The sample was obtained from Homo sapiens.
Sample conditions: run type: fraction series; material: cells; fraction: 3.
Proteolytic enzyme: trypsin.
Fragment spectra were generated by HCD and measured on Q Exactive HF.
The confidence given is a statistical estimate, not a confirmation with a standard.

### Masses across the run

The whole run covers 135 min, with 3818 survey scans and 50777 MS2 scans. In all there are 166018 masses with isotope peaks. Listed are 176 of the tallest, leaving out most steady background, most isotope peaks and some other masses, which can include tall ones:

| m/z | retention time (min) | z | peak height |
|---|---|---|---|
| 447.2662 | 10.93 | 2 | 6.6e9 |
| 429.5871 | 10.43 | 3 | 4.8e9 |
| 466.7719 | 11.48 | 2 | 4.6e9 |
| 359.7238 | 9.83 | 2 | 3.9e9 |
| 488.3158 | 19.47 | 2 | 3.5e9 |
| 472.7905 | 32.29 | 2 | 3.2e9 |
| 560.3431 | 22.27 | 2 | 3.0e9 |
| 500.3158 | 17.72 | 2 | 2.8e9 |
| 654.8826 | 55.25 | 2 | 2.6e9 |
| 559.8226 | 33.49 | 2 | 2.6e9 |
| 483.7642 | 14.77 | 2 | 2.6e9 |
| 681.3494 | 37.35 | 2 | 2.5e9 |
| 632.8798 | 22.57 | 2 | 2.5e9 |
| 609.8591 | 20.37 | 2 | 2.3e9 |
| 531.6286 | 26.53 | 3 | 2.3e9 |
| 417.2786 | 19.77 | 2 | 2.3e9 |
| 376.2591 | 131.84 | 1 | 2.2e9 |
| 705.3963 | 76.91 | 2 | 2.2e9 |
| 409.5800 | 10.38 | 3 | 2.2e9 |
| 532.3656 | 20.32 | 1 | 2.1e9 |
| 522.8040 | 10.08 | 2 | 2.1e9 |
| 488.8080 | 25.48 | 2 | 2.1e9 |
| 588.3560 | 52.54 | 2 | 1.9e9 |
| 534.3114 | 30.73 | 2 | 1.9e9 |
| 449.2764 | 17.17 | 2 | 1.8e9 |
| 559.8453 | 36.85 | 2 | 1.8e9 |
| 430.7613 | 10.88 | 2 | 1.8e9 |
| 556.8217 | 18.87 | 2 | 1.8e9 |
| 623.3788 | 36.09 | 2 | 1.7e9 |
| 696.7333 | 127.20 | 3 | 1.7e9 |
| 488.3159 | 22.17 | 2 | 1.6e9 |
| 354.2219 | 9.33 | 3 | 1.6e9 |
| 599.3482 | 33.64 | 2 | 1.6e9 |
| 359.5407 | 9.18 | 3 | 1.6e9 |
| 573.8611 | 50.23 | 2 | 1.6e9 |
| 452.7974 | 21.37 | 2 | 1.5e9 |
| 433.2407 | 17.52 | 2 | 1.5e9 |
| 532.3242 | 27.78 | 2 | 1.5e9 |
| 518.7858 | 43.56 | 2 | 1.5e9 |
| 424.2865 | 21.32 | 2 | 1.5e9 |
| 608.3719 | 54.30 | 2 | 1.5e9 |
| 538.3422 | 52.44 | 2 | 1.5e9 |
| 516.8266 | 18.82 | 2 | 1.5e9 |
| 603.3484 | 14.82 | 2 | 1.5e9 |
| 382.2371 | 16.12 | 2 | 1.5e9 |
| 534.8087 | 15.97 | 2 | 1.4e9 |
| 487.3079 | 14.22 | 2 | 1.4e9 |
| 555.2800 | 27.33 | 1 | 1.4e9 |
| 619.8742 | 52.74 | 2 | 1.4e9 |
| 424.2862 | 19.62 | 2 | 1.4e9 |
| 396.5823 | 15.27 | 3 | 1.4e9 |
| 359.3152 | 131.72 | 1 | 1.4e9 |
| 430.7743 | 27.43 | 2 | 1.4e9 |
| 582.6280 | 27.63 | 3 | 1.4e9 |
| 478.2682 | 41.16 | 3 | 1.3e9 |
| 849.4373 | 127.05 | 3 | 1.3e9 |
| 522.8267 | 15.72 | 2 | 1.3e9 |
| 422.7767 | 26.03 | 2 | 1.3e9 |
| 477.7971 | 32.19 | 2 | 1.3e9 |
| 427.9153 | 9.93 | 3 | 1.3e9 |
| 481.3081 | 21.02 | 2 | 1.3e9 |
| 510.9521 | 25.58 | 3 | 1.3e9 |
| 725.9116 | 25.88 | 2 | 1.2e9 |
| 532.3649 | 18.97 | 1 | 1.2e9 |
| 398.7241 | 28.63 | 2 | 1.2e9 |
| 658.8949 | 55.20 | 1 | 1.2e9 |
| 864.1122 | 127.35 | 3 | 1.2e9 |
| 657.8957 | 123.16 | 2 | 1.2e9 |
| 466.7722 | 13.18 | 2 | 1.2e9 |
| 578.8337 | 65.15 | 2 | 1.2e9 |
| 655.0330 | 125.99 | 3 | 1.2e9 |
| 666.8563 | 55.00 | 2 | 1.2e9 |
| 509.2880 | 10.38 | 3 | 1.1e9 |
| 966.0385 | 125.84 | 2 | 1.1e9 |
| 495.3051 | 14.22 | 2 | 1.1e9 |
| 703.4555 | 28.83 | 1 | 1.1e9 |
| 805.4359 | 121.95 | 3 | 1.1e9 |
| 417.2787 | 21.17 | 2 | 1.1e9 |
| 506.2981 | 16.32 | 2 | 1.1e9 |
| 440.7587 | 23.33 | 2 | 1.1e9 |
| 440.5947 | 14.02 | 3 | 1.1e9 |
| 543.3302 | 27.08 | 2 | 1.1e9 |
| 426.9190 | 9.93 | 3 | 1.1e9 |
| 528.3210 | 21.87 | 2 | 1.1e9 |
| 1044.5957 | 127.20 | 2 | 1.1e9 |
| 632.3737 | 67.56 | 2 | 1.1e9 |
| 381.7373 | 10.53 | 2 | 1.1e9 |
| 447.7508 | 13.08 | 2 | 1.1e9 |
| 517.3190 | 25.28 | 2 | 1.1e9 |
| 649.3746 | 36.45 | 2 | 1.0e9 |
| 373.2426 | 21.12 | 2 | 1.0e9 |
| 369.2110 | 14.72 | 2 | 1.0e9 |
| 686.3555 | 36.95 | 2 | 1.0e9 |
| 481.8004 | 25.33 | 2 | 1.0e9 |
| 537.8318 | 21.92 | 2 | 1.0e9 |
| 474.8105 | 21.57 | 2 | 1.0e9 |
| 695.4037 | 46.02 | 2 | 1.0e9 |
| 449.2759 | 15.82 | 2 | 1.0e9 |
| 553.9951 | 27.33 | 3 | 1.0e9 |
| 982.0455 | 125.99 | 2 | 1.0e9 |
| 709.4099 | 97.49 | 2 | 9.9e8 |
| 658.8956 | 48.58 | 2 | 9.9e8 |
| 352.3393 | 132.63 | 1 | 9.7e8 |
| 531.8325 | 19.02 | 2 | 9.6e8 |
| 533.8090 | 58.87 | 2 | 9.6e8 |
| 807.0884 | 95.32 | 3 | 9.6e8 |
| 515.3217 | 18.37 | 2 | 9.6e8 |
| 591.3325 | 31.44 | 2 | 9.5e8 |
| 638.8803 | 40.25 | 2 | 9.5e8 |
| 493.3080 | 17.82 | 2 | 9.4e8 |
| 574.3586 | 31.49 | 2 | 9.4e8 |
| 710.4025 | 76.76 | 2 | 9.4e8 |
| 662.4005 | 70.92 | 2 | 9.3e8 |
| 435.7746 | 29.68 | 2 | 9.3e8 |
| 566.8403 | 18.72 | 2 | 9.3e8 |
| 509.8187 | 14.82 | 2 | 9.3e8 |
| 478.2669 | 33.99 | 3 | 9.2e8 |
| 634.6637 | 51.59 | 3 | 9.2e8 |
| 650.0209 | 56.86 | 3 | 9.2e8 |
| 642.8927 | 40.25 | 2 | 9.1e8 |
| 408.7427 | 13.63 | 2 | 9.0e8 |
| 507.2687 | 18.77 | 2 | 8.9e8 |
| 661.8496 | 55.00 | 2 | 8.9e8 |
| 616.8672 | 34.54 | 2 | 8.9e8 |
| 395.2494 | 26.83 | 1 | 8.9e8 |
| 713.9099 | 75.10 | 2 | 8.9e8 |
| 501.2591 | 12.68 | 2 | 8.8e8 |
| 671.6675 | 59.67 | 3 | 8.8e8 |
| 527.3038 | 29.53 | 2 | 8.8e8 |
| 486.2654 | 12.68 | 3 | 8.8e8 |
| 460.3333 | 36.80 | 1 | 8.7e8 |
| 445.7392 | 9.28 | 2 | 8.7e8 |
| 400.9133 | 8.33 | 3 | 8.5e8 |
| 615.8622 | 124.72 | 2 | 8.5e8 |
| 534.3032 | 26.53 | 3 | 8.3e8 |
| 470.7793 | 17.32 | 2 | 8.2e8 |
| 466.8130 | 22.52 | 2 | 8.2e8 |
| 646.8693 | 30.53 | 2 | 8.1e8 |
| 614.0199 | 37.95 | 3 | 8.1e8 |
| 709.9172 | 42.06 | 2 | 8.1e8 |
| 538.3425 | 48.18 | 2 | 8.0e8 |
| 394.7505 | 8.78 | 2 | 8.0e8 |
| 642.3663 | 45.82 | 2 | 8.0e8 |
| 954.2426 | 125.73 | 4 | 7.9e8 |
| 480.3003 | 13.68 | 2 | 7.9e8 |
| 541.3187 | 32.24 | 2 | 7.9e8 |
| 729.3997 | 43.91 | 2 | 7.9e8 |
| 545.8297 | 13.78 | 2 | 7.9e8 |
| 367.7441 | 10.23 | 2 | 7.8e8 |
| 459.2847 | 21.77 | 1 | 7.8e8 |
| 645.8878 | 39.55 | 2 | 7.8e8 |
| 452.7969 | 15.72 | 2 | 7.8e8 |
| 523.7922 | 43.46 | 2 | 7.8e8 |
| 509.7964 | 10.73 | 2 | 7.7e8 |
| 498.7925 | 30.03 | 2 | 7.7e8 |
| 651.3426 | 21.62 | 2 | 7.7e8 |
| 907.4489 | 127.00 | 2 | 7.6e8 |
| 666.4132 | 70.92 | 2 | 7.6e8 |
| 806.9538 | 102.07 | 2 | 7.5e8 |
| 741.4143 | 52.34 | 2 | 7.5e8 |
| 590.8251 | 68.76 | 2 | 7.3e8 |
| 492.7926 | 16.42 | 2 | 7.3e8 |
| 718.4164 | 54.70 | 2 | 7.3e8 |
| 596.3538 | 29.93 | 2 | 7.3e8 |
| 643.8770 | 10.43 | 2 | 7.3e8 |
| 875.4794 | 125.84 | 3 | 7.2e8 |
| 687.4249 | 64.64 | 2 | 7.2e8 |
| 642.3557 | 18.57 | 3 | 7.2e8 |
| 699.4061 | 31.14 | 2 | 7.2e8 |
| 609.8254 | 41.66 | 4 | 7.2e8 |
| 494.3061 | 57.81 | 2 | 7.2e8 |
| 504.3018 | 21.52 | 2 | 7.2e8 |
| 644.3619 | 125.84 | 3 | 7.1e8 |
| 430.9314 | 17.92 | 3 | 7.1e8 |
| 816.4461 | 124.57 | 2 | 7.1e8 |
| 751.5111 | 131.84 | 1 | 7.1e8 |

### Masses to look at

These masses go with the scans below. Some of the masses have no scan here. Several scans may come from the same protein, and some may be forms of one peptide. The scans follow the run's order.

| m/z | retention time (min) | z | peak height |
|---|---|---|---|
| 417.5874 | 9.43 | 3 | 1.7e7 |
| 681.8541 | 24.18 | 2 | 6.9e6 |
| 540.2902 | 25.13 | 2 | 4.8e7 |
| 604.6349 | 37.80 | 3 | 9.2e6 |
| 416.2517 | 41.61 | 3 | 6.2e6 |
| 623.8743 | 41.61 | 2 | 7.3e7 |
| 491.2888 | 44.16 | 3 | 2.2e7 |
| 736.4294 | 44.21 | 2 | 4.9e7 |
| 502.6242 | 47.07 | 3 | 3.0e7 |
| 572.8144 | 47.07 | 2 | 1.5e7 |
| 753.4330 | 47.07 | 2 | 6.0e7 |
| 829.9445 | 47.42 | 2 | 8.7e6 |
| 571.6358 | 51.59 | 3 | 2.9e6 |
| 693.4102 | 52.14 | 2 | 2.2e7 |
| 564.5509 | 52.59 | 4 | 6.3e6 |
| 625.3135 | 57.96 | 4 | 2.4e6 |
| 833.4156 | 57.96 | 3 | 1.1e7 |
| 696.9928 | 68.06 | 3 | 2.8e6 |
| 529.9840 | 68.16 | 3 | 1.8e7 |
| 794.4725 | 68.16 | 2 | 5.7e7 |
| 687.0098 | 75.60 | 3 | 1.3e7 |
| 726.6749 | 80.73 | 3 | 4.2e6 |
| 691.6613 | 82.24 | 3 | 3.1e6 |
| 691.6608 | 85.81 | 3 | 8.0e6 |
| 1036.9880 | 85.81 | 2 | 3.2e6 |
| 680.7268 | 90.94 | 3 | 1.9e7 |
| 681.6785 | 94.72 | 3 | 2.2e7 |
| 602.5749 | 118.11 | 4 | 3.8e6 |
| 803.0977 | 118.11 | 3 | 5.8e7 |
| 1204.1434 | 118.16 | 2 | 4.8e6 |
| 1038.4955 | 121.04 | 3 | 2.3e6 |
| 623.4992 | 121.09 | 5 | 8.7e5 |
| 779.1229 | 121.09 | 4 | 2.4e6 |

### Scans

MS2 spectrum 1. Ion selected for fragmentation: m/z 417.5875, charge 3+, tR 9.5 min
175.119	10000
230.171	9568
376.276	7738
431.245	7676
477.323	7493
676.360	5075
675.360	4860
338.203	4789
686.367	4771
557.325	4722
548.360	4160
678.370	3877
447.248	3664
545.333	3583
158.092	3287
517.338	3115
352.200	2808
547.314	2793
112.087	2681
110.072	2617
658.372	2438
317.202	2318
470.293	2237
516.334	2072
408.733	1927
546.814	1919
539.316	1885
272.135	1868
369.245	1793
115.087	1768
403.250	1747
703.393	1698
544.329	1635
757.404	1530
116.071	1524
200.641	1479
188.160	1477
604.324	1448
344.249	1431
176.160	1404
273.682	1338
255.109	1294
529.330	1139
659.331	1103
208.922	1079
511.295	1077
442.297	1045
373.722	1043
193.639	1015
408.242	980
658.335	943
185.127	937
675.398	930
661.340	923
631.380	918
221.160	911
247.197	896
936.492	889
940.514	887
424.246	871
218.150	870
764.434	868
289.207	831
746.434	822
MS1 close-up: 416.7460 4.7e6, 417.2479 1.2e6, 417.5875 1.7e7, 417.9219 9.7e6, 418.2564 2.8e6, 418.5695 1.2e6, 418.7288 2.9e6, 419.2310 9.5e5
Best match: [TMT6plex]-RTSEATK[TMT6plex] (firm, 99%)
Protein: Coatomer subunit delta (ARCN1, P48444)
Fragment annotation:
ion	m/z
R-NH3 immonium	112.09
b1 2+	193.64
whole tag	230.17
b4 2+	352.20
y1	376.28
b2-NH3	470.29
y2	477.32
y3	548.36
b3-NH3	557.33
a4	675.40
b4-NH3	686.37
b4	703.39
b5-NH3	757.40
y5	764.43

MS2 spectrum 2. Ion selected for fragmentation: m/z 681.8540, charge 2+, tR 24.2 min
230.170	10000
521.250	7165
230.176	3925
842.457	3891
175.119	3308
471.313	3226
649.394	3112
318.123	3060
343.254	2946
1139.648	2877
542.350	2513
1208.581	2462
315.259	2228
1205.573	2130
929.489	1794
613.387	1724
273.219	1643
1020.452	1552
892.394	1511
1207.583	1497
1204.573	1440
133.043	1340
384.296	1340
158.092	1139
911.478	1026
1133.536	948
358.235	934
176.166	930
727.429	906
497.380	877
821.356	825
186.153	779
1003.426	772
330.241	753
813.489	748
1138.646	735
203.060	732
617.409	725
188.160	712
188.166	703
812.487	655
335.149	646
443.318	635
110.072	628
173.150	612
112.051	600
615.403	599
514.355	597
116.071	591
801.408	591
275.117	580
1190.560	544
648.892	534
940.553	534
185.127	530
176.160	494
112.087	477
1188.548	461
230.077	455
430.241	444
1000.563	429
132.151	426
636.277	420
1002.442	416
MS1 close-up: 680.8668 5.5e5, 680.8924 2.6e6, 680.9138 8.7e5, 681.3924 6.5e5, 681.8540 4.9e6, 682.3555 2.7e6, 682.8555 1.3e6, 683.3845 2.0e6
Best match: [TMT6plex]-LQAANDSVC[Carbamidomethyl]R (firm, 99%)
Protein: Biogenesis of lysosome-related organelles complex 1 subunit 5 (BLOC1S5, Q8TDH9)
Fragment annotation:
ion	m/z
R-NH3 immonium	112.09
C(cam) immonium	133.04
y1-NH3	158.09
y1	175.12
int(ND)	230.08
whole tag	230.17
a1	315.26
y2-NH3	318.12
y2	335.15
b1	343.25
a2	443.32
b2	471.31
a3	514.36
y4	521.25
b3	542.35
b4	613.39
y5	636.28
b5	727.43
y7	821.36
b6	842.46
y8	892.39
b7-H2O	911.48
b7	929.49
y9-H2O	1002.44
y9-NH3	1003.43
y9	1020.45

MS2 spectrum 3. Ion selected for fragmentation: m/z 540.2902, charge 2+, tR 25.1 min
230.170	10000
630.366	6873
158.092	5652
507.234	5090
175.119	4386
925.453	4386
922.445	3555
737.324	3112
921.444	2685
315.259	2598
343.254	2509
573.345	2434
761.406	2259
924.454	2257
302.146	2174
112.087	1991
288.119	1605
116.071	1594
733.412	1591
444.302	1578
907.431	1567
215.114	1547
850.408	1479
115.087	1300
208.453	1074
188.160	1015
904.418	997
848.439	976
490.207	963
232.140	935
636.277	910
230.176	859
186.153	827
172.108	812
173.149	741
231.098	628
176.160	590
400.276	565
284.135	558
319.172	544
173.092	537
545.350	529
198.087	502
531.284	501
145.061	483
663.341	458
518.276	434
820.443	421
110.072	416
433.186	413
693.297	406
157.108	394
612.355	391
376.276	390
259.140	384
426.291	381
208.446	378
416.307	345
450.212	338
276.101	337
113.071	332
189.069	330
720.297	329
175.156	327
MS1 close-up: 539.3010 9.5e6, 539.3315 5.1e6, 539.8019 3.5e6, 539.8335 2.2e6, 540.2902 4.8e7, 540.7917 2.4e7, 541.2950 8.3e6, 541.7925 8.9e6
Best match: [TMT6plex]-LTEGMSGR (firm, 99%)
Protein: ATPase family AAA domain-containing protein 3A (ATAD3A, Q9NVI7) (or a close relative)
Fragment annotation:
ion	m/z
R-NH3 immonium	112.09
int(SG)	145.06
y1-H2O	157.11
y1-NH3	158.09
y1	175.12
int(GM)	189.07
y2-NH3	215.11
whole tag	230.17
int(TE)	231.10
y2	232.14
int(GMS)	276.10
int(TEG)	288.12
y3-NH3	302.15
a1	315.26
y3	319.17
b1	343.25
a2	416.31
b2-H2O	426.29
y4-NH3	433.19
b2	444.30
y4	450.21
y5-NH3	490.21
y5	507.23
p-H2O 2+	531.28
a3	545.35
b3	573.35
b4-H2O	612.36
b4	630.37
y6	636.28
y7-NH3	720.30
a5	733.41
y7	737.32
b5	761.41
a6	820.44
b6	848.44

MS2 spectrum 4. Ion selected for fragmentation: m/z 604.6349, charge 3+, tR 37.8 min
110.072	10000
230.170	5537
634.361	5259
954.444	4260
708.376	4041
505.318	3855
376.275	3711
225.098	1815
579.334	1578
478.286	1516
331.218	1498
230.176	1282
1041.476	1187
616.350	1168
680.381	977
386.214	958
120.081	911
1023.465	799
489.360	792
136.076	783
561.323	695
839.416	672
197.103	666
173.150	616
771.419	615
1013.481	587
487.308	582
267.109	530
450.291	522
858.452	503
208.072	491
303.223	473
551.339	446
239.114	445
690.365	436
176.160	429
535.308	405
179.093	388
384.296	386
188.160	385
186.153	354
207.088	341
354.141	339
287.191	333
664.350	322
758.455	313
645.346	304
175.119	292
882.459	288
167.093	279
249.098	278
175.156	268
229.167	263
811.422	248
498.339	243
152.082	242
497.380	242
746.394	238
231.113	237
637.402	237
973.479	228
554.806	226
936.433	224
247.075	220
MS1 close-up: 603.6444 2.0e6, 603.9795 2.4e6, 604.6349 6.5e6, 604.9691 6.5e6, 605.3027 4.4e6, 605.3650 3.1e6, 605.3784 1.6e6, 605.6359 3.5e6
Best match: [TMT6plex]-TFTEMDSHEEK[TMT6plex] (firm, 99%)
Protein: Coatomer subunit delta (ARCN1, P48444)
Fragment annotation:
ion	m/z
H immonium	110.07
F immonium	120.08
int(SH-CO)	197.10
int(SH-H2O)	207.09
int(SH)	225.10
whole tag	230.17
int(HE-CO)	239.11
int(MD)	247.08
int(HE-H2O)	249.10
int(HE)	267.11
a1	303.22
b1	331.22
int(SHE)	354.14
y1	376.28
y4 2+	386.21
a2	450.29
b2	478.29
y2-H2O	487.31
y2	505.32
a3	551.34
b3-H2O	561.32
b3	579.33
y3-H2O	616.35
y3	634.36
a4	680.38
b4-H2O	690.37
b4	708.38
y4	771.42
a5	811.42
b5	839.42
y5	858.45
b6-H2O	936.43
b6	954.44
y6	973.48
a7	1013.48
b7-H2O	1023.47
b7	1041.48

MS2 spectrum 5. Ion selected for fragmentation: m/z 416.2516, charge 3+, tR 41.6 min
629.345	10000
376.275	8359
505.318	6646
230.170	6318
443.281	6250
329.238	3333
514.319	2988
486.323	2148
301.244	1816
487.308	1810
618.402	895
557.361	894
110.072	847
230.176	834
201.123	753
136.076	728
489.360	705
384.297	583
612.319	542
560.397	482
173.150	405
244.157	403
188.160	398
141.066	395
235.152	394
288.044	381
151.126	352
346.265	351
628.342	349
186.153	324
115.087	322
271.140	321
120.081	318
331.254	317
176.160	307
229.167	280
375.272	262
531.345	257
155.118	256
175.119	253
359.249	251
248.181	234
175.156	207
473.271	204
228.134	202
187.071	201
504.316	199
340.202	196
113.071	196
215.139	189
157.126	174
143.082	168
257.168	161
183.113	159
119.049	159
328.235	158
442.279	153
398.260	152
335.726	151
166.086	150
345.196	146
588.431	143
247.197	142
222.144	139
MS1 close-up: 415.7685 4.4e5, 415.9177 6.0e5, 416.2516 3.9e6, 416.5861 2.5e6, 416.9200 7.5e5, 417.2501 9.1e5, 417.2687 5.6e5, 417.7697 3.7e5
Best match: [TMT6plex]-VNADIEK[TMT6plex] (firm, 99%)
Protein: Sterol-4-alpha-carboxylate 3-dehydrogenase, decarboxylating (NSDHL, Q15738)
Fragment annotation:
ion	m/z
int(AD)	187.07
whole tag	230.17
y2-H2O 2+	244.16
a1	301.24
b1	329.24
y1-NH3	359.25
y1	376.28
b2	443.28
a3	486.32
y2-H2O	487.31
y2	505.32
b3	514.32
b4-NH3	612.32
y3	618.40
b4	629.35

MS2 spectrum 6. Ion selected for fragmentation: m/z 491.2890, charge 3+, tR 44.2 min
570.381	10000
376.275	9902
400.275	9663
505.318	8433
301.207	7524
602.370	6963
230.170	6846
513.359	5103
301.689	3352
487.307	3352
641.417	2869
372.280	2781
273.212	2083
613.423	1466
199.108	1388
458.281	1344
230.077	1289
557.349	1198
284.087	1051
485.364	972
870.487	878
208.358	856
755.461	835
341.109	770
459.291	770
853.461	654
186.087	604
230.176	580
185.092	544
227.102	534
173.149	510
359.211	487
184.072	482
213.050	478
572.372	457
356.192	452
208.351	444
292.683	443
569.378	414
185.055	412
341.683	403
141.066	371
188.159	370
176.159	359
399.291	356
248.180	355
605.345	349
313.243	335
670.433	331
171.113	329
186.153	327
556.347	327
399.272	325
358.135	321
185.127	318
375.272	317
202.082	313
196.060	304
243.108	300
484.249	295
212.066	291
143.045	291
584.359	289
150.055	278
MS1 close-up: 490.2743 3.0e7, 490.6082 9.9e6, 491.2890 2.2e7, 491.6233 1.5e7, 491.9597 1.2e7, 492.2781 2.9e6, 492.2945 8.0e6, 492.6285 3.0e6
Best match: [TMT6plex]-AVLGANDPEK[TMT6plex] (firm, 99%)
Protein: Sterol-4-alpha-carboxylate 3-dehydrogenase, decarboxylating (NSDHL, Q15738)
Fragment annotation:
ion	m/z
int(LG)	171.11
int(AN)	186.09
int(PE-CO)	199.11
int(ND-CO)	202.08
int(PE)	227.10
int(ND)	230.08
whole tag	230.17
int(GAN)	243.11
a1	273.21
y3-H2O 2+	292.68
b1	301.21
y3 2+	301.69
int(LGAN)	356.19
int(GAND)	358.14
a2	372.28
y1	376.28
b2	400.28
a3	485.36
y2-H2O	487.31
y2	505.32
b3	513.36
b4	570.38
y3-H2O	584.36
y3	602.37
a5	613.42
b5	641.42
b6	755.46
b7-NH3	853.46
b7	870.49

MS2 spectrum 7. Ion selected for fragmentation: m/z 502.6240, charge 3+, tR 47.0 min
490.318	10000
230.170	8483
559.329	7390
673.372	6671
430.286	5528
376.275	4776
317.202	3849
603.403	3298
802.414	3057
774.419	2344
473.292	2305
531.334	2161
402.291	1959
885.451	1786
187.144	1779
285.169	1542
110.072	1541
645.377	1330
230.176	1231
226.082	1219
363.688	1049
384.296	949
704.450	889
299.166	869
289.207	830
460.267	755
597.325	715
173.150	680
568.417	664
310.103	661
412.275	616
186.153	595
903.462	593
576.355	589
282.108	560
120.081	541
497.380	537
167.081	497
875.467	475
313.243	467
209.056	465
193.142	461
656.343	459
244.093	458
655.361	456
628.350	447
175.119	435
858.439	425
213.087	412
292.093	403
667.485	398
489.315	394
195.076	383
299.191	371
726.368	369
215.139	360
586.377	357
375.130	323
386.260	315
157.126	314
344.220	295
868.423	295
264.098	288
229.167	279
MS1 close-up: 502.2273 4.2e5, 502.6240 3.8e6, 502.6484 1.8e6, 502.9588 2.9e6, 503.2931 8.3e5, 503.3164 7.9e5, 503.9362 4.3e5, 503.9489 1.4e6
Best match: [TMT6plex]-SLENETLNK[TMT6plex] (firm, 99%)
Protein: Eukaryotic translation initiation factor 4B (EIF4B, P23588)
Fragment annotation:
ion	m/z
int(TL-CO)	187.14
int(TL)	215.14
int(EN-H2O)	226.08
whole tag	230.17
int(EN)	244.09
a1	289.21
b1	317.20
y4-NH3 2+	344.22
y1	376.28
a2	402.29
b2-H2O	412.28
b2	430.29
y2-NH3	473.29
y2	490.32
a3	531.33
b3	559.33
y3-NH3	586.38
y3	603.40
a4	645.38
b4-H2O	655.36
b4-NH3	656.34
b4	673.37
y4	704.45
a5	774.42
b5	802.41
a6	875.47
b6-H2O	885.45
b6	903.46

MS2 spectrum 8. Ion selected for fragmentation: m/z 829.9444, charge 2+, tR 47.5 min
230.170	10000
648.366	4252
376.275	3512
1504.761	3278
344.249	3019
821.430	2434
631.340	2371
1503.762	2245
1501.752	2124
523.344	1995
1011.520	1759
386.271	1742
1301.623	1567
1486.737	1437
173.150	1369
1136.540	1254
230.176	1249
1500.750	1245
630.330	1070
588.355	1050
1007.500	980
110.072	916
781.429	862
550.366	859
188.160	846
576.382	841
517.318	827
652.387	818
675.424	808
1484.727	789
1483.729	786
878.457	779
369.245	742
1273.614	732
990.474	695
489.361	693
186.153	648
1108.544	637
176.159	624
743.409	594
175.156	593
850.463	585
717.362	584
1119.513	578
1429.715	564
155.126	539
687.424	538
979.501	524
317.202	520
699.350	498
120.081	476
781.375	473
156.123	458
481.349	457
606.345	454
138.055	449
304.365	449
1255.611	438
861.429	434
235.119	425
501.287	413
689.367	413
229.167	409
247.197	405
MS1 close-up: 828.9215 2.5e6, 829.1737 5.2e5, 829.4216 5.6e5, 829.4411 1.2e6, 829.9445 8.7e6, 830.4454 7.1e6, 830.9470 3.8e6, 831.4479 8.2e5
Best match: [TMT6plex]-RFDTEEEFK[TMT6plex] (firm, 99%)
Protein: Arginine--tRNA ligase, cytoplasmic (RARS1, P54136)
Fragment annotation:
ion	m/z
F immonium	120.08
whole tag	230.17
y1	376.28
b1	386.27
y2	523.34
b3-NH3	631.34
b3	648.37
y3	652.39
y4	781.43
p-NH3 2+	821.43
a5	850.46
b5-NH3	861.43
b5	878.46
a6	979.50
b6-NH3	990.47
b6	1007.50
y6	1011.52
y7-H2O	1108.54
b7-NH3	1119.51
b7	1136.54
y8-H2O	1255.61
y8	1273.61

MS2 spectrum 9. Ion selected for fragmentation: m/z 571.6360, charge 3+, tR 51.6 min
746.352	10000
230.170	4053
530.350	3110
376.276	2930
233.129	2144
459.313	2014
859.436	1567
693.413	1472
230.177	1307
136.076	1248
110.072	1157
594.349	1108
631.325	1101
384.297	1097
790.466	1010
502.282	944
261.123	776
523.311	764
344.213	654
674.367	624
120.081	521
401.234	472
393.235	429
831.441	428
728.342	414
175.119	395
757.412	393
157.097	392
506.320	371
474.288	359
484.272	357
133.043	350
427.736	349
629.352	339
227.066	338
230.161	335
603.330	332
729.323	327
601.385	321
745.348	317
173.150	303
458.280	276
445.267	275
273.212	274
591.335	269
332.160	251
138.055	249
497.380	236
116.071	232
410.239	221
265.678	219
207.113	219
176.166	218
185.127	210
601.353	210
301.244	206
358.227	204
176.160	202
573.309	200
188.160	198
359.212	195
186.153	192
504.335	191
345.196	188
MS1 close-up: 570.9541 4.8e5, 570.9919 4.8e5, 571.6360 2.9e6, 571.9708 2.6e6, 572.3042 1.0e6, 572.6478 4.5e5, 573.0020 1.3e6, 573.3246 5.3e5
Best match: [TMT6plex]-NGTEDLPYAM[Oxidation]K[TMT6plex] (firm, 99%)
Protein: Sterol-4-alpha-carboxylate 3-dehydrogenase, decarboxylating (NSDHL, Q15738)
Fragment annotation:
ion	m/z
Y immonium	136.08
whole tag	230.17
int(PY-CO)	233.13
int(PY)	261.12
int(PYA)	332.16
b1	344.21
y1	376.28
b2	401.23
y5 2+	427.74
y2-CH4SO	459.31
a3	474.29
b3	502.28
y2	523.31
y3-CH4SO	530.35
y3	594.35
a4	603.33
b4	631.33
y4-CH4SO	693.41
b5-H2O	728.34
b5-NH3	729.32
b5	746.35
y4	757.41
y5-CH4SO	790.47
a6	831.44
b6	859.44

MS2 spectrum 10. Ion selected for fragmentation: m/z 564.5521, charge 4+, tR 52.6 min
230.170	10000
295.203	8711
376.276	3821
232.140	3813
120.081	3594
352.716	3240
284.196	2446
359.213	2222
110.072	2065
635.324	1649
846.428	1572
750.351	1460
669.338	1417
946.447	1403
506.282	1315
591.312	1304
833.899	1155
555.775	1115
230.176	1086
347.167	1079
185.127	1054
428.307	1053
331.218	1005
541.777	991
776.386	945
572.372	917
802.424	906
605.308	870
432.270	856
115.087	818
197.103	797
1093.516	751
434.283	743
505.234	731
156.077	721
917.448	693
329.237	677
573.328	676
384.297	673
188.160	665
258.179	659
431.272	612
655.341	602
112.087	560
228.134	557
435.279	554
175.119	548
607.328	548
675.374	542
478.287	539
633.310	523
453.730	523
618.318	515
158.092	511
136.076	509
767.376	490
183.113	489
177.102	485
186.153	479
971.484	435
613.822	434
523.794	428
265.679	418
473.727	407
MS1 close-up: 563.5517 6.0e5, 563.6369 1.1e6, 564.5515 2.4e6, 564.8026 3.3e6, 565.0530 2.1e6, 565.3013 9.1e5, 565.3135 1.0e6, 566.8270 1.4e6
Best match: [TMT6plex]-EFEDRGFVQVDDGRK[TMT6plex] (firm, 99%)
Protein: Arginine--tRNA ligase, cytoplasmic (RARS1, P54136)
Fragment annotation:
ion	m/z
R-NH3 immonium	112.09
F immonium	120.08
int(VQ)	228.13
whole tag	230.17
y2-NH3 2+	258.18
y3 2+	295.20
a1	331.22
y4 2+	352.72
b1	359.21
y1	376.28
b5 2+	453.73
b6-NH3 2+	473.73
a2	478.29
b2	506.28
y7 2+	523.79
b7 2+	555.78
y3-NH3	572.37
y8 2+	573.33
b8 2+	605.31
a3	607.33
b3	635.32
b9 2+	669.34
y10 2+	675.37
b4	750.35
b11-H2O 2+	767.38
b11 2+	776.39
y5-NH3	802.42
b12 2+	833.90
b6-NH3	946.45
b7-NH3	1093.52

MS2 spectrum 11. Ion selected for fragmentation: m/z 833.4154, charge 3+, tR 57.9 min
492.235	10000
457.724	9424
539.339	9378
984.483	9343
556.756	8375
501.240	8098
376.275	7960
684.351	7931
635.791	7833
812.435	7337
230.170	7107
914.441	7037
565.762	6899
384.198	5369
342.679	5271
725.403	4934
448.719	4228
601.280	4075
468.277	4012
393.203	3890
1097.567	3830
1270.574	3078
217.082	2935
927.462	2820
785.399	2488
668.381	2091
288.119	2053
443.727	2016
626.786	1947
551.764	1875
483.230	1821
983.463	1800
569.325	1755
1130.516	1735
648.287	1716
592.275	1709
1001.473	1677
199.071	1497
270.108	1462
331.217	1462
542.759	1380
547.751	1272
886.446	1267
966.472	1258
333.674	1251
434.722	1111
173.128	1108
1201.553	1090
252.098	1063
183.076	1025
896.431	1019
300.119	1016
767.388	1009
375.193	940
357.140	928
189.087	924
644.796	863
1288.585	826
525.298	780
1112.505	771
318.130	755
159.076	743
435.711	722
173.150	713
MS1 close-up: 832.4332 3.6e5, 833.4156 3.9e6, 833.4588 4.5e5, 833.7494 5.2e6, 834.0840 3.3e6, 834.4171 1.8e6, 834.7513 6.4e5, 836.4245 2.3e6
Best match: [TMT6plex]-THTDTESEASILGDSGEYK[TMT6plex] (firm, 99%)
Protein: Peptidyl-tRNA hydrolase 2, mitochondrial (PTRH2, Q9Y3E5)
Fragment annotation:
ion	m/z
int(AS)	159.08
int(TD-CO)	189.09
int(TD-H2O)	199.07
int(TD)	217.08
whole tag	230.17
int(SEA-H2O)	270.11
int(SEA)	288.12
int(TDT-H2O)	300.12
int(TDT)	318.13
b1	331.22
b4-H2O 2+	333.67
b4 2+	342.68
y1	376.28
b5-H2O 2+	384.20
b5 2+	393.20
b6-H2O 2+	448.72
b6 2+	457.72
b2	468.28
b7-H2O 2+	492.24
b7 2+	501.24
y2	539.34
b8-H2O 2+	556.76
b8 2+	565.76
b3	569.33
b9-H2O 2+	592.28
b9 2+	601.28
b10-H2O 2+	635.79
b10 2+	644.80
y3	668.38
b4	684.35
y4	725.40
b5-H2O	767.39
b5	785.40
y5	812.44
a6	886.45
b6-H2O	896.43
b6	914.44
y6	927.46
y7-H2O	966.47
b7-H2O	983.46
y7	984.48
b7	1001.47
y8	1097.57
b8-H2O	1112.51
b8	1130.52
b9	1201.55
b10-H2O	1270.57
b10	1288.59

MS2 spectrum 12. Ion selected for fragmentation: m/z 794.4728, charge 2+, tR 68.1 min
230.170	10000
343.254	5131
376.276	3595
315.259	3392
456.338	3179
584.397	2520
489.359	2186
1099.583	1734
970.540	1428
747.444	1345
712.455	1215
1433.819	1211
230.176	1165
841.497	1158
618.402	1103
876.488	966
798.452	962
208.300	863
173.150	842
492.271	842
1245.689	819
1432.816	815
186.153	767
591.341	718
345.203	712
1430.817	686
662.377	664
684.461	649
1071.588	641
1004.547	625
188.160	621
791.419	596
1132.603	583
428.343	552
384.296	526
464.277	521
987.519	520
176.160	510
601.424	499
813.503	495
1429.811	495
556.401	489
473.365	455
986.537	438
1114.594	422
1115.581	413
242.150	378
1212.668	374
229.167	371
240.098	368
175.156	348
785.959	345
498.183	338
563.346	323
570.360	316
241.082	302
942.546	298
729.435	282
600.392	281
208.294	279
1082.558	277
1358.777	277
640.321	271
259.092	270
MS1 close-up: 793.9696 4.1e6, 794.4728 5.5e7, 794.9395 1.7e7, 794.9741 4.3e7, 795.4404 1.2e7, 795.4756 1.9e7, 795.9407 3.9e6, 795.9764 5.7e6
Best match: [TMT6plex]-LLQQEEEIK[TMT6plex] (firm, 99%)
Protein: Arginine--tRNA ligase, cytoplasmic (RARS1, P54136)
Fragment annotation:
ion	m/z
whole tag	230.17
int(EE-H2O)	241.08
int(LQ)	242.15
int(EE)	259.09
a1	315.26
b1	343.25
y1	376.28
a2	428.34
b2	456.34
y2	489.36
a3	556.40
b3	584.40
y3-H2O	600.39
y3	618.40
a4	684.46
b4	712.46
y4-H2O	729.44
y4	747.44
p-NH3 2+	785.96
a5	813.50
b5	841.50
y5	876.49
a6	942.55
b6	970.54
y6-H2O	986.54
y6-NH3	987.52
y6	1004.55
a7	1071.59
b7-NH3	1082.56
b7	1099.58
y7-H2O	1114.59
y7-NH3	1115.58
y7	1132.60
b8	1212.67
y8	1245.69

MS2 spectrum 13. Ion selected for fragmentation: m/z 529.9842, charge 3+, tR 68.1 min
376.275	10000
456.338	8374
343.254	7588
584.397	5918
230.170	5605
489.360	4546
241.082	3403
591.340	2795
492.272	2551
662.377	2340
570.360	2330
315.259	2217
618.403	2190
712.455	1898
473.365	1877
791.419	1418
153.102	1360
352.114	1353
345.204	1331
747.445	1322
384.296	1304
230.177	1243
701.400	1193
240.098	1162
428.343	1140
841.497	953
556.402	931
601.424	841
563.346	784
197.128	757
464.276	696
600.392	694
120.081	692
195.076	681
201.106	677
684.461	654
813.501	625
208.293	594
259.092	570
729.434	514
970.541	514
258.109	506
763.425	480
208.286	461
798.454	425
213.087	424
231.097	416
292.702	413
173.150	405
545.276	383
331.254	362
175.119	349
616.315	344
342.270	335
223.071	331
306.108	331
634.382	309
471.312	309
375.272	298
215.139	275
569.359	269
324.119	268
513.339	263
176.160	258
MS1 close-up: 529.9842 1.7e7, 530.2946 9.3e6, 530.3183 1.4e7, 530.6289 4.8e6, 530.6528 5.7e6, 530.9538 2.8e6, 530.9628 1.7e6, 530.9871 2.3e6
Same neutral mass as scan 12, in a different charge state and at about the same time. Shared peaks include that scan's b3, b4, b5, b6, y1, y2, y3 and y4.
Best match: [TMT6plex]-LLQQEEEIK[TMT6plex] (firm, 99%)
Protein: Arginine--tRNA ligase, cytoplasmic (RARS1, P54136)
Fragment annotation:
ion	m/z
whole tag	230.17
int(EE-CO)	231.10
int(QE-H2O)	240.10
int(EE-H2O)	241.08
int(QE)	258.11
int(EE)	259.09
a1	315.26
b1	343.25
y1	376.28
a2	428.34
b2	456.34
y2	489.36
a3	556.40
b3	584.40
y3-H2O	600.39
y3	618.40
a4	684.46
b4	712.46
y4-H2O	729.43
y4	747.45
a5	813.50
b5	841.50
b6	970.54

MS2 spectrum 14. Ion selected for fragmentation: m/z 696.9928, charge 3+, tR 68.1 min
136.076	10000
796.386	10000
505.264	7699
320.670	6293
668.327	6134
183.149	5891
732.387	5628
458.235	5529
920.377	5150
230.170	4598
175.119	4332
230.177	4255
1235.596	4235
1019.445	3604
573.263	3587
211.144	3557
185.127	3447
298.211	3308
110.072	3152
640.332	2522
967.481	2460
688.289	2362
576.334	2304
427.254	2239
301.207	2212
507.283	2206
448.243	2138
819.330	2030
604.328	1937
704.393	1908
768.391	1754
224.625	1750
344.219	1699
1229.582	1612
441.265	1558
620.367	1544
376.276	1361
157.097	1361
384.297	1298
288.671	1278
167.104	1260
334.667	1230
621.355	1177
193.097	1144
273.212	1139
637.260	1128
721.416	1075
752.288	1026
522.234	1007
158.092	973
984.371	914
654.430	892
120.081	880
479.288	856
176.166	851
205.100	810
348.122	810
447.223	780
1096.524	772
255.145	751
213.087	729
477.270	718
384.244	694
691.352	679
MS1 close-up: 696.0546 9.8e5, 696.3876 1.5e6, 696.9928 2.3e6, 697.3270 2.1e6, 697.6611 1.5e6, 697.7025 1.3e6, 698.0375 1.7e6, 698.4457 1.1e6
Best match: [TMT6plex]-AM[Oxidation]GYQPLVTMDDAM[Oxidation]ER (firm, 99%)
Protein: Sterol-4-alpha-carboxylate 3-dehydrogenase, decarboxylating (NSDHL, Q15738)
Fragment annotation:
ion	m/z
Y immonium	136.08
y1-NH3	158.09
y1	175.12
whole tag	230.17
a1	273.21
b1	301.21
int(TMD)	348.12
b2-CH4SO	384.24
b3-CH4SO	441.27
b2	448.24
y4-CH4SO	458.24
a3	477.27
b3	505.26
y4	522.23
y5-CH4SO	573.26
b4-CH4SO	604.33
y5	637.26
a4	640.33
b4	668.33
y6-CH4SO	688.29
b5-CH4SO	732.39
y6	752.29
a5	768.39
b5	796.39
y7-CH4SO	819.33
y8-CH4SO	920.38
y8	984.37
y9-CH4SO	1019.45
y11-CH4SO	1229.58

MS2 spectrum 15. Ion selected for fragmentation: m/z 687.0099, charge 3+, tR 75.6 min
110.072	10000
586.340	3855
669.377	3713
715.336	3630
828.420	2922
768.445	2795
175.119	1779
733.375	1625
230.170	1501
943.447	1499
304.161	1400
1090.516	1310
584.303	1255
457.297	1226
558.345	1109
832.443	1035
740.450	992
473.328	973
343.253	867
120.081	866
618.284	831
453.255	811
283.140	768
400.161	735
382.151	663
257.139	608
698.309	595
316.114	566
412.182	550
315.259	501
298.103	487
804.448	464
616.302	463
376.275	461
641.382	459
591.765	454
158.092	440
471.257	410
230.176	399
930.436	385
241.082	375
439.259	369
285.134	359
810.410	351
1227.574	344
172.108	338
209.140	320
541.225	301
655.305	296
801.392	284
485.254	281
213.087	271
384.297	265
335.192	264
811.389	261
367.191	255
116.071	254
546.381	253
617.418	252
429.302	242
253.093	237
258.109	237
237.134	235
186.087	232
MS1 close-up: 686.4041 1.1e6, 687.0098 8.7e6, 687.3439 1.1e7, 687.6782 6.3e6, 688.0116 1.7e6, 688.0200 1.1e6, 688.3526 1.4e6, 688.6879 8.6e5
Best match: [TMT6plex]-INEM[Oxidation]VHFDLPGQEER (firm, 99%)
Protein: ATPase family AAA domain-containing protein 3A (ATAD3A, Q9NVI7)
Fragment annotation:
ion	m/z
H immonium	110.07
F immonium	120.08
y1-NH3	158.09
y1	175.12
int(GQ)	186.09
int(VH-CO)	209.14
whole tag	230.17
int(VH)	237.13
int(HF-CO)	257.14
int(QE)	258.11
int(PGQ)	283.14
int(HF)	285.13
y2	304.16
a1	315.26
b1	343.25
int(HFD)	400.16
int(PGQE)	412.18
a2	429.30
b2	457.30
b6 2+	485.25
int(PGQEE)	541.23
a3	558.35
b3	586.34
b8 2+	616.30
y5	618.28
y11-NH3 2+	655.31
b4-CH4SO	669.38
y6-NH3	698.31
y6	715.34
b4	733.38
b5-CH4SO	768.45
a5	804.45
y7-H2O	810.41
y7-NH3	811.39
y7	828.42
b5	832.44
y8	943.45
y9	1090.52
y10	1227.57

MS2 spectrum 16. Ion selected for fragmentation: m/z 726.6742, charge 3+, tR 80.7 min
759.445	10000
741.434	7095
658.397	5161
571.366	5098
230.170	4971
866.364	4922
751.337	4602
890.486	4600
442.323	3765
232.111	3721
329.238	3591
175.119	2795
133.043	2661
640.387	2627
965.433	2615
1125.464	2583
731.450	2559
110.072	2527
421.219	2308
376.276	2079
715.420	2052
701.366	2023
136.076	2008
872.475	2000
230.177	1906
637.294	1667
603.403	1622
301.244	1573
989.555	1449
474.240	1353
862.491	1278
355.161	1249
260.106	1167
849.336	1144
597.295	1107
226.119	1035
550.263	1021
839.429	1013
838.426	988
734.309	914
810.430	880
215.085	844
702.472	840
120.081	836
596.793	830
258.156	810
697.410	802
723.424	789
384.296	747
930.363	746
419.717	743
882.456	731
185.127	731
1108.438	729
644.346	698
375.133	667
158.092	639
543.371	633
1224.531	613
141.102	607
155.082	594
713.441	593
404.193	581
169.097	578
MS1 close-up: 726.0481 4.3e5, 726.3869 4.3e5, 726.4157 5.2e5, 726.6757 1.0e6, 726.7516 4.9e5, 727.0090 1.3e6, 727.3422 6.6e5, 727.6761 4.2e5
Best match: [TMT6plex]-VLESTMVC[Carbamidomethyl]VDNSEYM[Oxidation]R (firm, 99%)
Protein: 26S proteasome non-ATPase regulatory subunit 4 (PSMD4, P55036)
Fragment annotation:
ion	m/z
C(cam) immonium	133.04
Y immonium	136.08
y1-NH3	158.09
y1	175.12
whole tag	230.17
int(VC[Carbamidomethyl]-CO)	232.11
y2-CH4SO	258.16
int(VC[Carbamidomethyl])	260.11
a1	301.24
b1	329.24
int(C[Carbamidomethyl]VD)	375.13
y3-CH4SO	421.22
b2	442.32
a3	543.37
y4-CH4SO	550.26
b3	571.37
y5-CH4SO	637.29
b4-H2O	640.39
b4	658.40
a5	731.45
b5-H2O	741.43
y6-CH4SO	751.34
b5	759.45
a6	862.49
y7-CH4SO	866.36
b6-H2O	872.48
b6	890.49
y7	930.36
y8-CH4SO	965.43
b7	989.56
y9-CH4SO	1125.46
y10-CH4SO	1224.53

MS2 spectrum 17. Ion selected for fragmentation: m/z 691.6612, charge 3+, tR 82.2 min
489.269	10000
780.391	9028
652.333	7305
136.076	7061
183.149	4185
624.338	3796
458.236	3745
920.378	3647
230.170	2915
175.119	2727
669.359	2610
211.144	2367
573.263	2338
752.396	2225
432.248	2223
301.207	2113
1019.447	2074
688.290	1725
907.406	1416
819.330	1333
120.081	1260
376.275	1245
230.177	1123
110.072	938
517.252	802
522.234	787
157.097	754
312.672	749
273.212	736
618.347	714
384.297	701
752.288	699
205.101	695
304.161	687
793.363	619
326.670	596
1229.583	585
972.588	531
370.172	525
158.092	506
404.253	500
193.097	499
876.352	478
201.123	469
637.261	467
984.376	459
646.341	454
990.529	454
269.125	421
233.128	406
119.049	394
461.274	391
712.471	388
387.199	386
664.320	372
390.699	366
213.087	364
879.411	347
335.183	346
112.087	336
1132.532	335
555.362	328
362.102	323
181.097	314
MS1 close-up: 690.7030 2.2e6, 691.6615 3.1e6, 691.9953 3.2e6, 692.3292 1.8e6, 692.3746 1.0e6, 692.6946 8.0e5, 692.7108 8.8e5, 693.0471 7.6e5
Relative to scan 14, the neutral mass is about 15.99 Da lighter. The peaks in common include scan 14's b1, y1, y4, y5, y6 and y8. Moved by the same mass: scan 14's b2 to 432.25, b3 to 489.27, b4 to 652.33, b5 to 780.39.
Best match: [TMT6plex]-AMGYQPLVTMDDAM[Oxidation]ER (firm, 99%)
Protein: Sterol-4-alpha-carboxylate 3-dehydrogenase, decarboxylating (NSDHL, Q15738)
Fragment annotation:
ion	m/z
R-NH3 immonium	112.09
Y immonium	136.08
y1-NH3	158.09
y1	175.12
int(PL-CO)	183.15
int(VT)	201.12
int(PL)	211.14
whole tag	230.17
a1	273.21
b1	301.21
y2	304.16
int(MDD)	362.10
y3-CH4SO	387.20
a2	404.25
b2	432.25
y4-CH4SO	458.24
a3	461.27
b3	489.27
y4	522.23
y5-CH4SO	573.26
a4	624.34
y5	637.26
b4	652.33
y6-CH4SO	688.29
y6	752.29
a5	752.40
b5	780.39
y7-CH4SO	819.33
y8-CH4SO	920.38
y8	984.38
b7	990.53
y9-CH4SO	1019.45
y10-CH4SO	1132.53
y11-CH4SO	1229.58

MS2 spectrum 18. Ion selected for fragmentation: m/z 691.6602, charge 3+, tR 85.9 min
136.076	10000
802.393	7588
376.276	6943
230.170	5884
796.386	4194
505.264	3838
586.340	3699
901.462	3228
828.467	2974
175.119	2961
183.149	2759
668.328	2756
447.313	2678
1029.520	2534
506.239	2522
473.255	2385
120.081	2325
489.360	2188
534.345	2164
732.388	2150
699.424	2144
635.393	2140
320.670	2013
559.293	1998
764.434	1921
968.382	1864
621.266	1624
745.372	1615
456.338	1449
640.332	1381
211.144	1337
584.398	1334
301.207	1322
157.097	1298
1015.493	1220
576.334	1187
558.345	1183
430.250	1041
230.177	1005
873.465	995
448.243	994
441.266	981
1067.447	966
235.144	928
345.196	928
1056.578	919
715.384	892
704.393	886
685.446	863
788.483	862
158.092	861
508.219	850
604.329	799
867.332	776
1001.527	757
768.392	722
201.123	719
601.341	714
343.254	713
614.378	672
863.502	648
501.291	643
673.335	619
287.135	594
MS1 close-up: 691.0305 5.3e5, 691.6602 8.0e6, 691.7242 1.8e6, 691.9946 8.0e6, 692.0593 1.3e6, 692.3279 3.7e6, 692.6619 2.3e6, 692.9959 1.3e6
Relative to scan 14, this peptide measures about 16.00 Da lighter. Shared peaks include scan 14's b1, b2, b3, b4, b5 and y1. Moved by the same mass: scan 14's y4 to 506.24, y5 to 621.27, y8 to 968.38.
Best match: [TMT6plex]-AM[Oxidation]GYQPLVTMDDAMER (firm, 99%)
Protein: Sterol-4-alpha-carboxylate 3-dehydrogenase, decarboxylating (NSDHL, Q15738)
Fragment annotation:
ion	m/z
Y immonium	136.08
y1-NH3	158.09
y1	175.12
whole tag	230.17
y2-NH3	287.14
b1	301.21
b3-CH4SO	441.27
b2	448.24
b3	505.26
y4	506.24
b4-CH4SO	604.33
y5	621.27
a4	640.33
b4	668.33
b5-CH4SO	732.39
a5	768.39
b5	796.39
y7	867.33
y8	968.38
y9	1067.45

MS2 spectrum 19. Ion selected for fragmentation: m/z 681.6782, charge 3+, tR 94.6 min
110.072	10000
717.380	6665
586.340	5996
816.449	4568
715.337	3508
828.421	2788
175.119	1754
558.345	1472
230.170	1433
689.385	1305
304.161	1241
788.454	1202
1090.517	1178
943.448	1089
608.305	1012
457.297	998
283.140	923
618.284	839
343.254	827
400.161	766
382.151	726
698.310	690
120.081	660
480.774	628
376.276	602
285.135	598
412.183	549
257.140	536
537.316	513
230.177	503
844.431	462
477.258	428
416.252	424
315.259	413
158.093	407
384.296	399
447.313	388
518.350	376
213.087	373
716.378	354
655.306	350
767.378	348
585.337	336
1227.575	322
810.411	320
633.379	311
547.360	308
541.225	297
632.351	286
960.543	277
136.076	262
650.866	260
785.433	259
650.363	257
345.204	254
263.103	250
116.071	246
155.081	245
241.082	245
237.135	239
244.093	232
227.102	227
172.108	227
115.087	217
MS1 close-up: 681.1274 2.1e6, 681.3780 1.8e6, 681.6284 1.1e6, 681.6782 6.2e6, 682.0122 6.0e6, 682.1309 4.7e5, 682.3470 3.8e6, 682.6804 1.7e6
Compared with scan 15, the neutral mass is about 16.00 Da lighter. The peaks in common include scan 15's y1, y2, y5, y6, y7, y8, y9 and y10. Moved by the same mass, divided by the ion's charge: scan 15's b4 to 717.38, b5 to 816.45, b6 2+ to 477.26, b8 2+ to 608.31.
Best match: [TMT6plex]-INEMVHFDLPGQEER (firm, 99%)
Protein: ATPase family AAA domain-containing protein 3A (ATAD3A, Q9NVI7)
Fragment annotation:
ion	m/z
H immonium	110.07
F immonium	120.08
int(PG)	155.08
y1-NH3	158.09
y1	175.12
whole tag	230.17
int(VH)	237.14
int(NE)	244.09
int(HF-CO)	257.14
int(FD)	263.10
int(PGQ)	283.14
int(HF)	285.14
y2	304.16
a1	315.26
b1	343.25
int(HFD)	400.16
int(PGQE)	412.18
b2	457.30
b6 2+	477.26
int(PGQEE)	541.23
a3	558.35
b3	586.34
b8 2+	608.31
y5	618.28
y11-NH3 2+	655.31
a4	689.39
y6-NH3	698.31
y6	715.34
b4	717.38
a5	788.45
y7-H2O	810.41
b5	816.45
y7	828.42
y8	943.45
y9	1090.52
y10	1227.58

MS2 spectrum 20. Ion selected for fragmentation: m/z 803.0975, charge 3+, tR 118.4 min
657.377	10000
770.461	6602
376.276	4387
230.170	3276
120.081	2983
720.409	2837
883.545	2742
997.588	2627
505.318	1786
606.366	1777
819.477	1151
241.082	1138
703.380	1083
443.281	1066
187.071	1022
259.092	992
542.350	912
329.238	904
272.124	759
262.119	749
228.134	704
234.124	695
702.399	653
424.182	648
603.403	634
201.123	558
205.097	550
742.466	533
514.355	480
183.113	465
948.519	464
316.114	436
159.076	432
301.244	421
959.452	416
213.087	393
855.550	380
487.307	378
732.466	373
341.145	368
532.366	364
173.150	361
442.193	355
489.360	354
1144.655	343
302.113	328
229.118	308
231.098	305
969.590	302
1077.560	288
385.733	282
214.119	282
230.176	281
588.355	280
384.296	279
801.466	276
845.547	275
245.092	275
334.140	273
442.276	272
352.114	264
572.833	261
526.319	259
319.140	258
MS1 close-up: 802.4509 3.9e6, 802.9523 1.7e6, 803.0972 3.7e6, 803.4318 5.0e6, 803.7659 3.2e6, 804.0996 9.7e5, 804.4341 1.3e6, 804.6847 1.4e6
Best match: [TMT6plex]-VNVDIINFGEEEVNTEK[TMT6plex] (firm, 99%)
Protein: 26S proteasome non-ATPase regulatory subunit 4 (PSMD4, P55036) (or a close relative)
Fragment annotation:
ion	m/z
F immonium	120.08
int(GE-CO)	159.08
int(GE)	187.07
int(DI-CO)	201.12
int(FG)	205.10
int(TE-H2O)	213.09
int(NV)	214.12
int(IN)	228.13
int(DI)	229.12
whole tag	230.17
int(TE)	231.10
int(NF-CO)	234.12
int(EE-H2O)	241.08
int(EE)	259.09
int(NF)	262.12
a1	301.24
int(GEE)	316.11
int(NFG)	319.14
b1	329.24
int(FGE)	334.14
y1	376.28
b2	443.28
y2-H2O	487.31
y2	505.32
a3	514.36
b3	542.35
y3-H2O	588.36
y3	606.37
b4	657.38
y4-H2O	702.40
y4-NH3	703.38
y4	720.41
a5	742.47
b5	770.46
y5-H2O	801.47
y5	819.48
a6	855.55
b6	883.55
y6	948.52
a7	969.59
b7	997.59
y7	1077.56
b8	1144.66

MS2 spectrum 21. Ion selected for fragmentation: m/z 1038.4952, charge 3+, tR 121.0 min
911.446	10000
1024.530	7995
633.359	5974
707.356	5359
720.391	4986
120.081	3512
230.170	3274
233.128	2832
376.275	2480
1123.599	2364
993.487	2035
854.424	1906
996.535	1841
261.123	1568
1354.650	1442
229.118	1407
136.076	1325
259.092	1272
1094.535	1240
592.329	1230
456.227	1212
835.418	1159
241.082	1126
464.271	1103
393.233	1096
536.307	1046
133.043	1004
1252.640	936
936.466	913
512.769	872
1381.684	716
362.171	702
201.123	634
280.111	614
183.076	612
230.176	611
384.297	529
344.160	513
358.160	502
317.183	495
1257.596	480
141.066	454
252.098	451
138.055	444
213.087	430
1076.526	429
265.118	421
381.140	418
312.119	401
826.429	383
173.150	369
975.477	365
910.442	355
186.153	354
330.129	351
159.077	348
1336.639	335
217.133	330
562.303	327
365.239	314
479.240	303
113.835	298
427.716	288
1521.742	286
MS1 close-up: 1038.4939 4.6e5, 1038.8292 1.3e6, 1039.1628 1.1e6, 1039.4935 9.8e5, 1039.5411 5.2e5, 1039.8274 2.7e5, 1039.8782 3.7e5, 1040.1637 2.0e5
Best match: [TMT6plex]-YAQDFGLVEEAC[Carbamidomethyl]FPYTGTDSPC[Carbamidomethyl]K[TMT6plex] (firm, 99%)
Protein: Dipeptidyl peptidase 1 (CTSC, P53634)
Fragment annotation:
ion	m/z
F immonium	120.08
C(cam) immonium	133.04
Y immonium	136.08
int(TG-H2O)	141.07
int(TG)	159.08
int(VE-CO)	201.12
int(VE)	229.12
whole tag	230.17
int(PY-CO)	233.13
int(EE-H2O)	241.08
int(EE)	259.09
int(PY)	261.12
int(YT)	265.12
int(EEA-H2O)	312.12
y3 2+	317.18
int(EEA)	330.13
int(PYT-H2O)	344.16
int(VEE)	358.16
int(PYT)	362.17
a1	365.24
y1	376.28
b1	393.23
b2	464.27
y2	536.31
b3	592.33
y3	633.36
b4	707.36
y4	720.39
a5	826.43
y5	835.42
b5	854.42
b6	911.45
y6	936.47
y7-H2O	975.48
y7	993.49
a7	996.54
b7	1024.53
y8-H2O	1076.53
y8	1094.54
b8	1123.60
b9	1252.64
y9	1257.60
y10-H2O	1336.64
y10	1354.65
b10	1381.68

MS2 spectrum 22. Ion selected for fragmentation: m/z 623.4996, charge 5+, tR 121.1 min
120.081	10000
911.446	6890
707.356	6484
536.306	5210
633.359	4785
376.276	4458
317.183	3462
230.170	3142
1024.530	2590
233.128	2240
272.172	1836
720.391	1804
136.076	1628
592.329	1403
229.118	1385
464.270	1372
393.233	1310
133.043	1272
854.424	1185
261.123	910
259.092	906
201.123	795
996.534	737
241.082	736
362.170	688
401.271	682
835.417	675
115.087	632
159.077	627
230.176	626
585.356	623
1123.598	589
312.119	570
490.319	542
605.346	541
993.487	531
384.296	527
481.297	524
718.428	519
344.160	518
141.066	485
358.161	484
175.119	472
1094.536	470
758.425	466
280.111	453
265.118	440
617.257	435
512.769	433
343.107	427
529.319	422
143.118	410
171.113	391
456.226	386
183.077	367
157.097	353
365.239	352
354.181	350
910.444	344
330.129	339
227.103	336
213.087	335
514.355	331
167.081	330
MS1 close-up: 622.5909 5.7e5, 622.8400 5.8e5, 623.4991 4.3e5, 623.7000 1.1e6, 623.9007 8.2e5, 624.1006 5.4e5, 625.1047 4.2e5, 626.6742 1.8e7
The same neutral mass as scan 21, in a different charge state and at about the same time. Shared peaks include that scan's y1, y2, y3, y3 2+, y4, y5, y7 and y8.
Best match: [TMT6plex]-YAQDFGLVEEAC[Carbamidomethyl]FPYTGTDSPC[Carbamidomethyl]K[TMT6plex] (firm, 99%)
Protein: Dipeptidyl peptidase 1 (CTSC, P53634)
Fragment annotation:
ion	m/z
F immonium	120.08
C(cam) immonium	133.04
Y immonium	136.08
int(TG-H2O)	141.07
int(GL-CO)	143.12
int(TG)	159.08
int(GL)	171.11
int(VE-CO)	201.12
int(VE)	229.12
whole tag	230.17
int(PY-CO)	233.13
int(EE-H2O)	241.08
int(EE)	259.09
int(PY)	261.12
int(YT)	265.12
int(EEA-H2O)	312.12
y3 2+	317.18
int(EEA)	330.13
int(PYT-H2O)	344.16
int(VEE)	358.16
int(PYT)	362.17
a1	365.24
y1	376.28
b1	393.23
b2	464.27
y2	536.31
b3	592.33
y3	633.36
b4	707.36
y4	720.39
y5	835.42
b5	854.42
b6	911.45
y7	993.49
a7	996.53
b7	1024.53
y8	1094.54
b8	1123.60

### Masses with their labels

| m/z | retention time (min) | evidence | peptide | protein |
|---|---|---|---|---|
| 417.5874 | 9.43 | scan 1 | [TMT6plex]-RTSEATK[TMT6plex] | ARCN1 |
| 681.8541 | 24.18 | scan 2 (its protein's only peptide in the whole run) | [TMT6plex]-LQAANDSVC[Carbamidomethyl]R | BLOC1S5 (rests on one peptide) |
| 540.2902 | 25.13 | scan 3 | [TMT6plex]-LTEGMSGR | ATAD3A (or a close relative) |
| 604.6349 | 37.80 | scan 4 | [TMT6plex]-TFTEMDSHEEK[TMT6plex] | ARCN1 |
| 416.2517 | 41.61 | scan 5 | [TMT6plex]-VNADIEK[TMT6plex] | NSDHL |
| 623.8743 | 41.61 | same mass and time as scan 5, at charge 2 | [TMT6plex]-VNADIEK[TMT6plex] | NSDHL |
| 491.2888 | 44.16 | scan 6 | [TMT6plex]-AVLGANDPEK[TMT6plex] | NSDHL |
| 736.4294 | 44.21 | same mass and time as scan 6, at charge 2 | [TMT6plex]-AVLGANDPEK[TMT6plex] | NSDHL |
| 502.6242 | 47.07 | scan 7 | [TMT6plex]-SLENETLNK[TMT6plex] | EIF4B |
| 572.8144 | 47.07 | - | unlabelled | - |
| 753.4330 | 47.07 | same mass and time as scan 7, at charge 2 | [TMT6plex]-SLENETLNK[TMT6plex] | EIF4B |
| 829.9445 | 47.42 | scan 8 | [TMT6plex]-RFDTEEEFK[TMT6plex] | RARS1 |
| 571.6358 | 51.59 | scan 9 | [TMT6plex]-NGTEDLPYAM[Oxidation]K[TMT6plex] | NSDHL |
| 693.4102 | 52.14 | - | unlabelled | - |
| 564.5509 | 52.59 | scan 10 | [TMT6plex]-EFEDRGFVQVDDGRK[TMT6plex] | RARS1 |
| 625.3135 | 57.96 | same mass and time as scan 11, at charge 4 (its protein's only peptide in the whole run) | [TMT6plex]-THTDTESEASILGDSGEYK[TMT6plex] | PTRH2 (rests on one peptide) |
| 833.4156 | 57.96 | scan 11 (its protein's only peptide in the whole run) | [TMT6plex]-THTDTESEASILGDSGEYK[TMT6plex] | PTRH2 (rests on one peptide) |
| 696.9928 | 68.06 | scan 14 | [TMT6plex]-AM[Oxidation]GYQPLVTMDDAM[Oxidation]ER | NSDHL |
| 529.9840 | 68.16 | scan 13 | [TMT6plex]-LLQQEEEIK[TMT6plex] | RARS1 |
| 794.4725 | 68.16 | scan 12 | [TMT6plex]-LLQQEEEIK[TMT6plex] | RARS1 |
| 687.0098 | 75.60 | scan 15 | [TMT6plex]-INEM[Oxidation]VHFDLPGQEER | ATAD3A |
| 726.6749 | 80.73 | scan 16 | [TMT6plex]-VLESTMVC[Carbamidomethyl]VDNSEYM[Oxidation]R | PSMD4 |
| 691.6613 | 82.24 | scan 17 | [TMT6plex]-AMGYQPLVTMDDAM[Oxidation]ER | NSDHL |
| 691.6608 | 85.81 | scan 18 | [TMT6plex]-AM[Oxidation]GYQPLVTMDDAMER | NSDHL |
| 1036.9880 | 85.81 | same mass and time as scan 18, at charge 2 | [TMT6plex]-AM[Oxidation]GYQPLVTMDDAMER | NSDHL |
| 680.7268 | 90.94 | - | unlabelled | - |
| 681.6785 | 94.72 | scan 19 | [TMT6plex]-INEMVHFDLPGQEER | ATAD3A |
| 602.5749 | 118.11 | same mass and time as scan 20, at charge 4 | [TMT6plex]-VNVDIINFGEEEVNTEK[TMT6plex] | PSMD4 (or a close relative) |
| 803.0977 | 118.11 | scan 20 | [TMT6plex]-VNVDIINFGEEEVNTEK[TMT6plex] | PSMD4 (or a close relative) |
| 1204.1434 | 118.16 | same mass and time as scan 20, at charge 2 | [TMT6plex]-VNVDIINFGEEEVNTEK[TMT6plex] | PSMD4 (or a close relative) |
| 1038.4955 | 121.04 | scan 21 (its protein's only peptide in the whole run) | [TMT6plex]-YAQDFGLVEEAC[Carbamidomethyl]FPYTGTDSPC[Carbamidomethyl]K[TMT6plex] | CTSC (rests on one peptide) |
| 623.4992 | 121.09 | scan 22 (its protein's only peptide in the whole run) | [TMT6plex]-YAQDFGLVEEAC[Carbamidomethyl]FPYTGTDSPC[Carbamidomethyl]K[TMT6plex] | CTSC (rests on one peptide) |
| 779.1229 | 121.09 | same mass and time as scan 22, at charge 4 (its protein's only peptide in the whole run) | [TMT6plex]-YAQDFGLVEEAC[Carbamidomethyl]FPYTGTDSPC[Carbamidomethyl]K[TMT6plex] | CTSC (rests on one peptide) |

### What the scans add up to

- Scans 1 and 4: 2 peptides of Coatomer subunit delta (ARCN1, P48444). These scans cover residues 132-142 and 257-263 of its 511 residues.
- Scans 3, 15 and 19: 2 peptides of ATPase family AAA domain-containing protein 3A (ATAD3A, Q9NVI7). These scans cover residues 467-481 and 521-528 of its 586 residues. 1 of the peptides could also come from a close relative.
- Scans 5, 6, 9, 14, 17 and 18: 4 peptides of Sterol-4-alpha-carboxylate 3-dehydrogenase, decarboxylating (NSDHL, Q15738). These scans cover residues 25-31, 157-167, 182-191 and 346-361 of its 373 residues.
- Scans 8, 10, 12 and 13: 3 peptides of Arginine--tRNA ligase, cytoplasmic (RARS1, P54136). These scans cover residues 12-20, 279-287 and 348-362 of its 660 residues.
- Scans 16 and 20: 2 peptides of 26S proteasome non-ATPase regulatory subunit 4 (PSMD4, P55036). These scans cover residues 2-17 and 136-152 of its 377 residues. 1 of the peptides could also come from a close relative.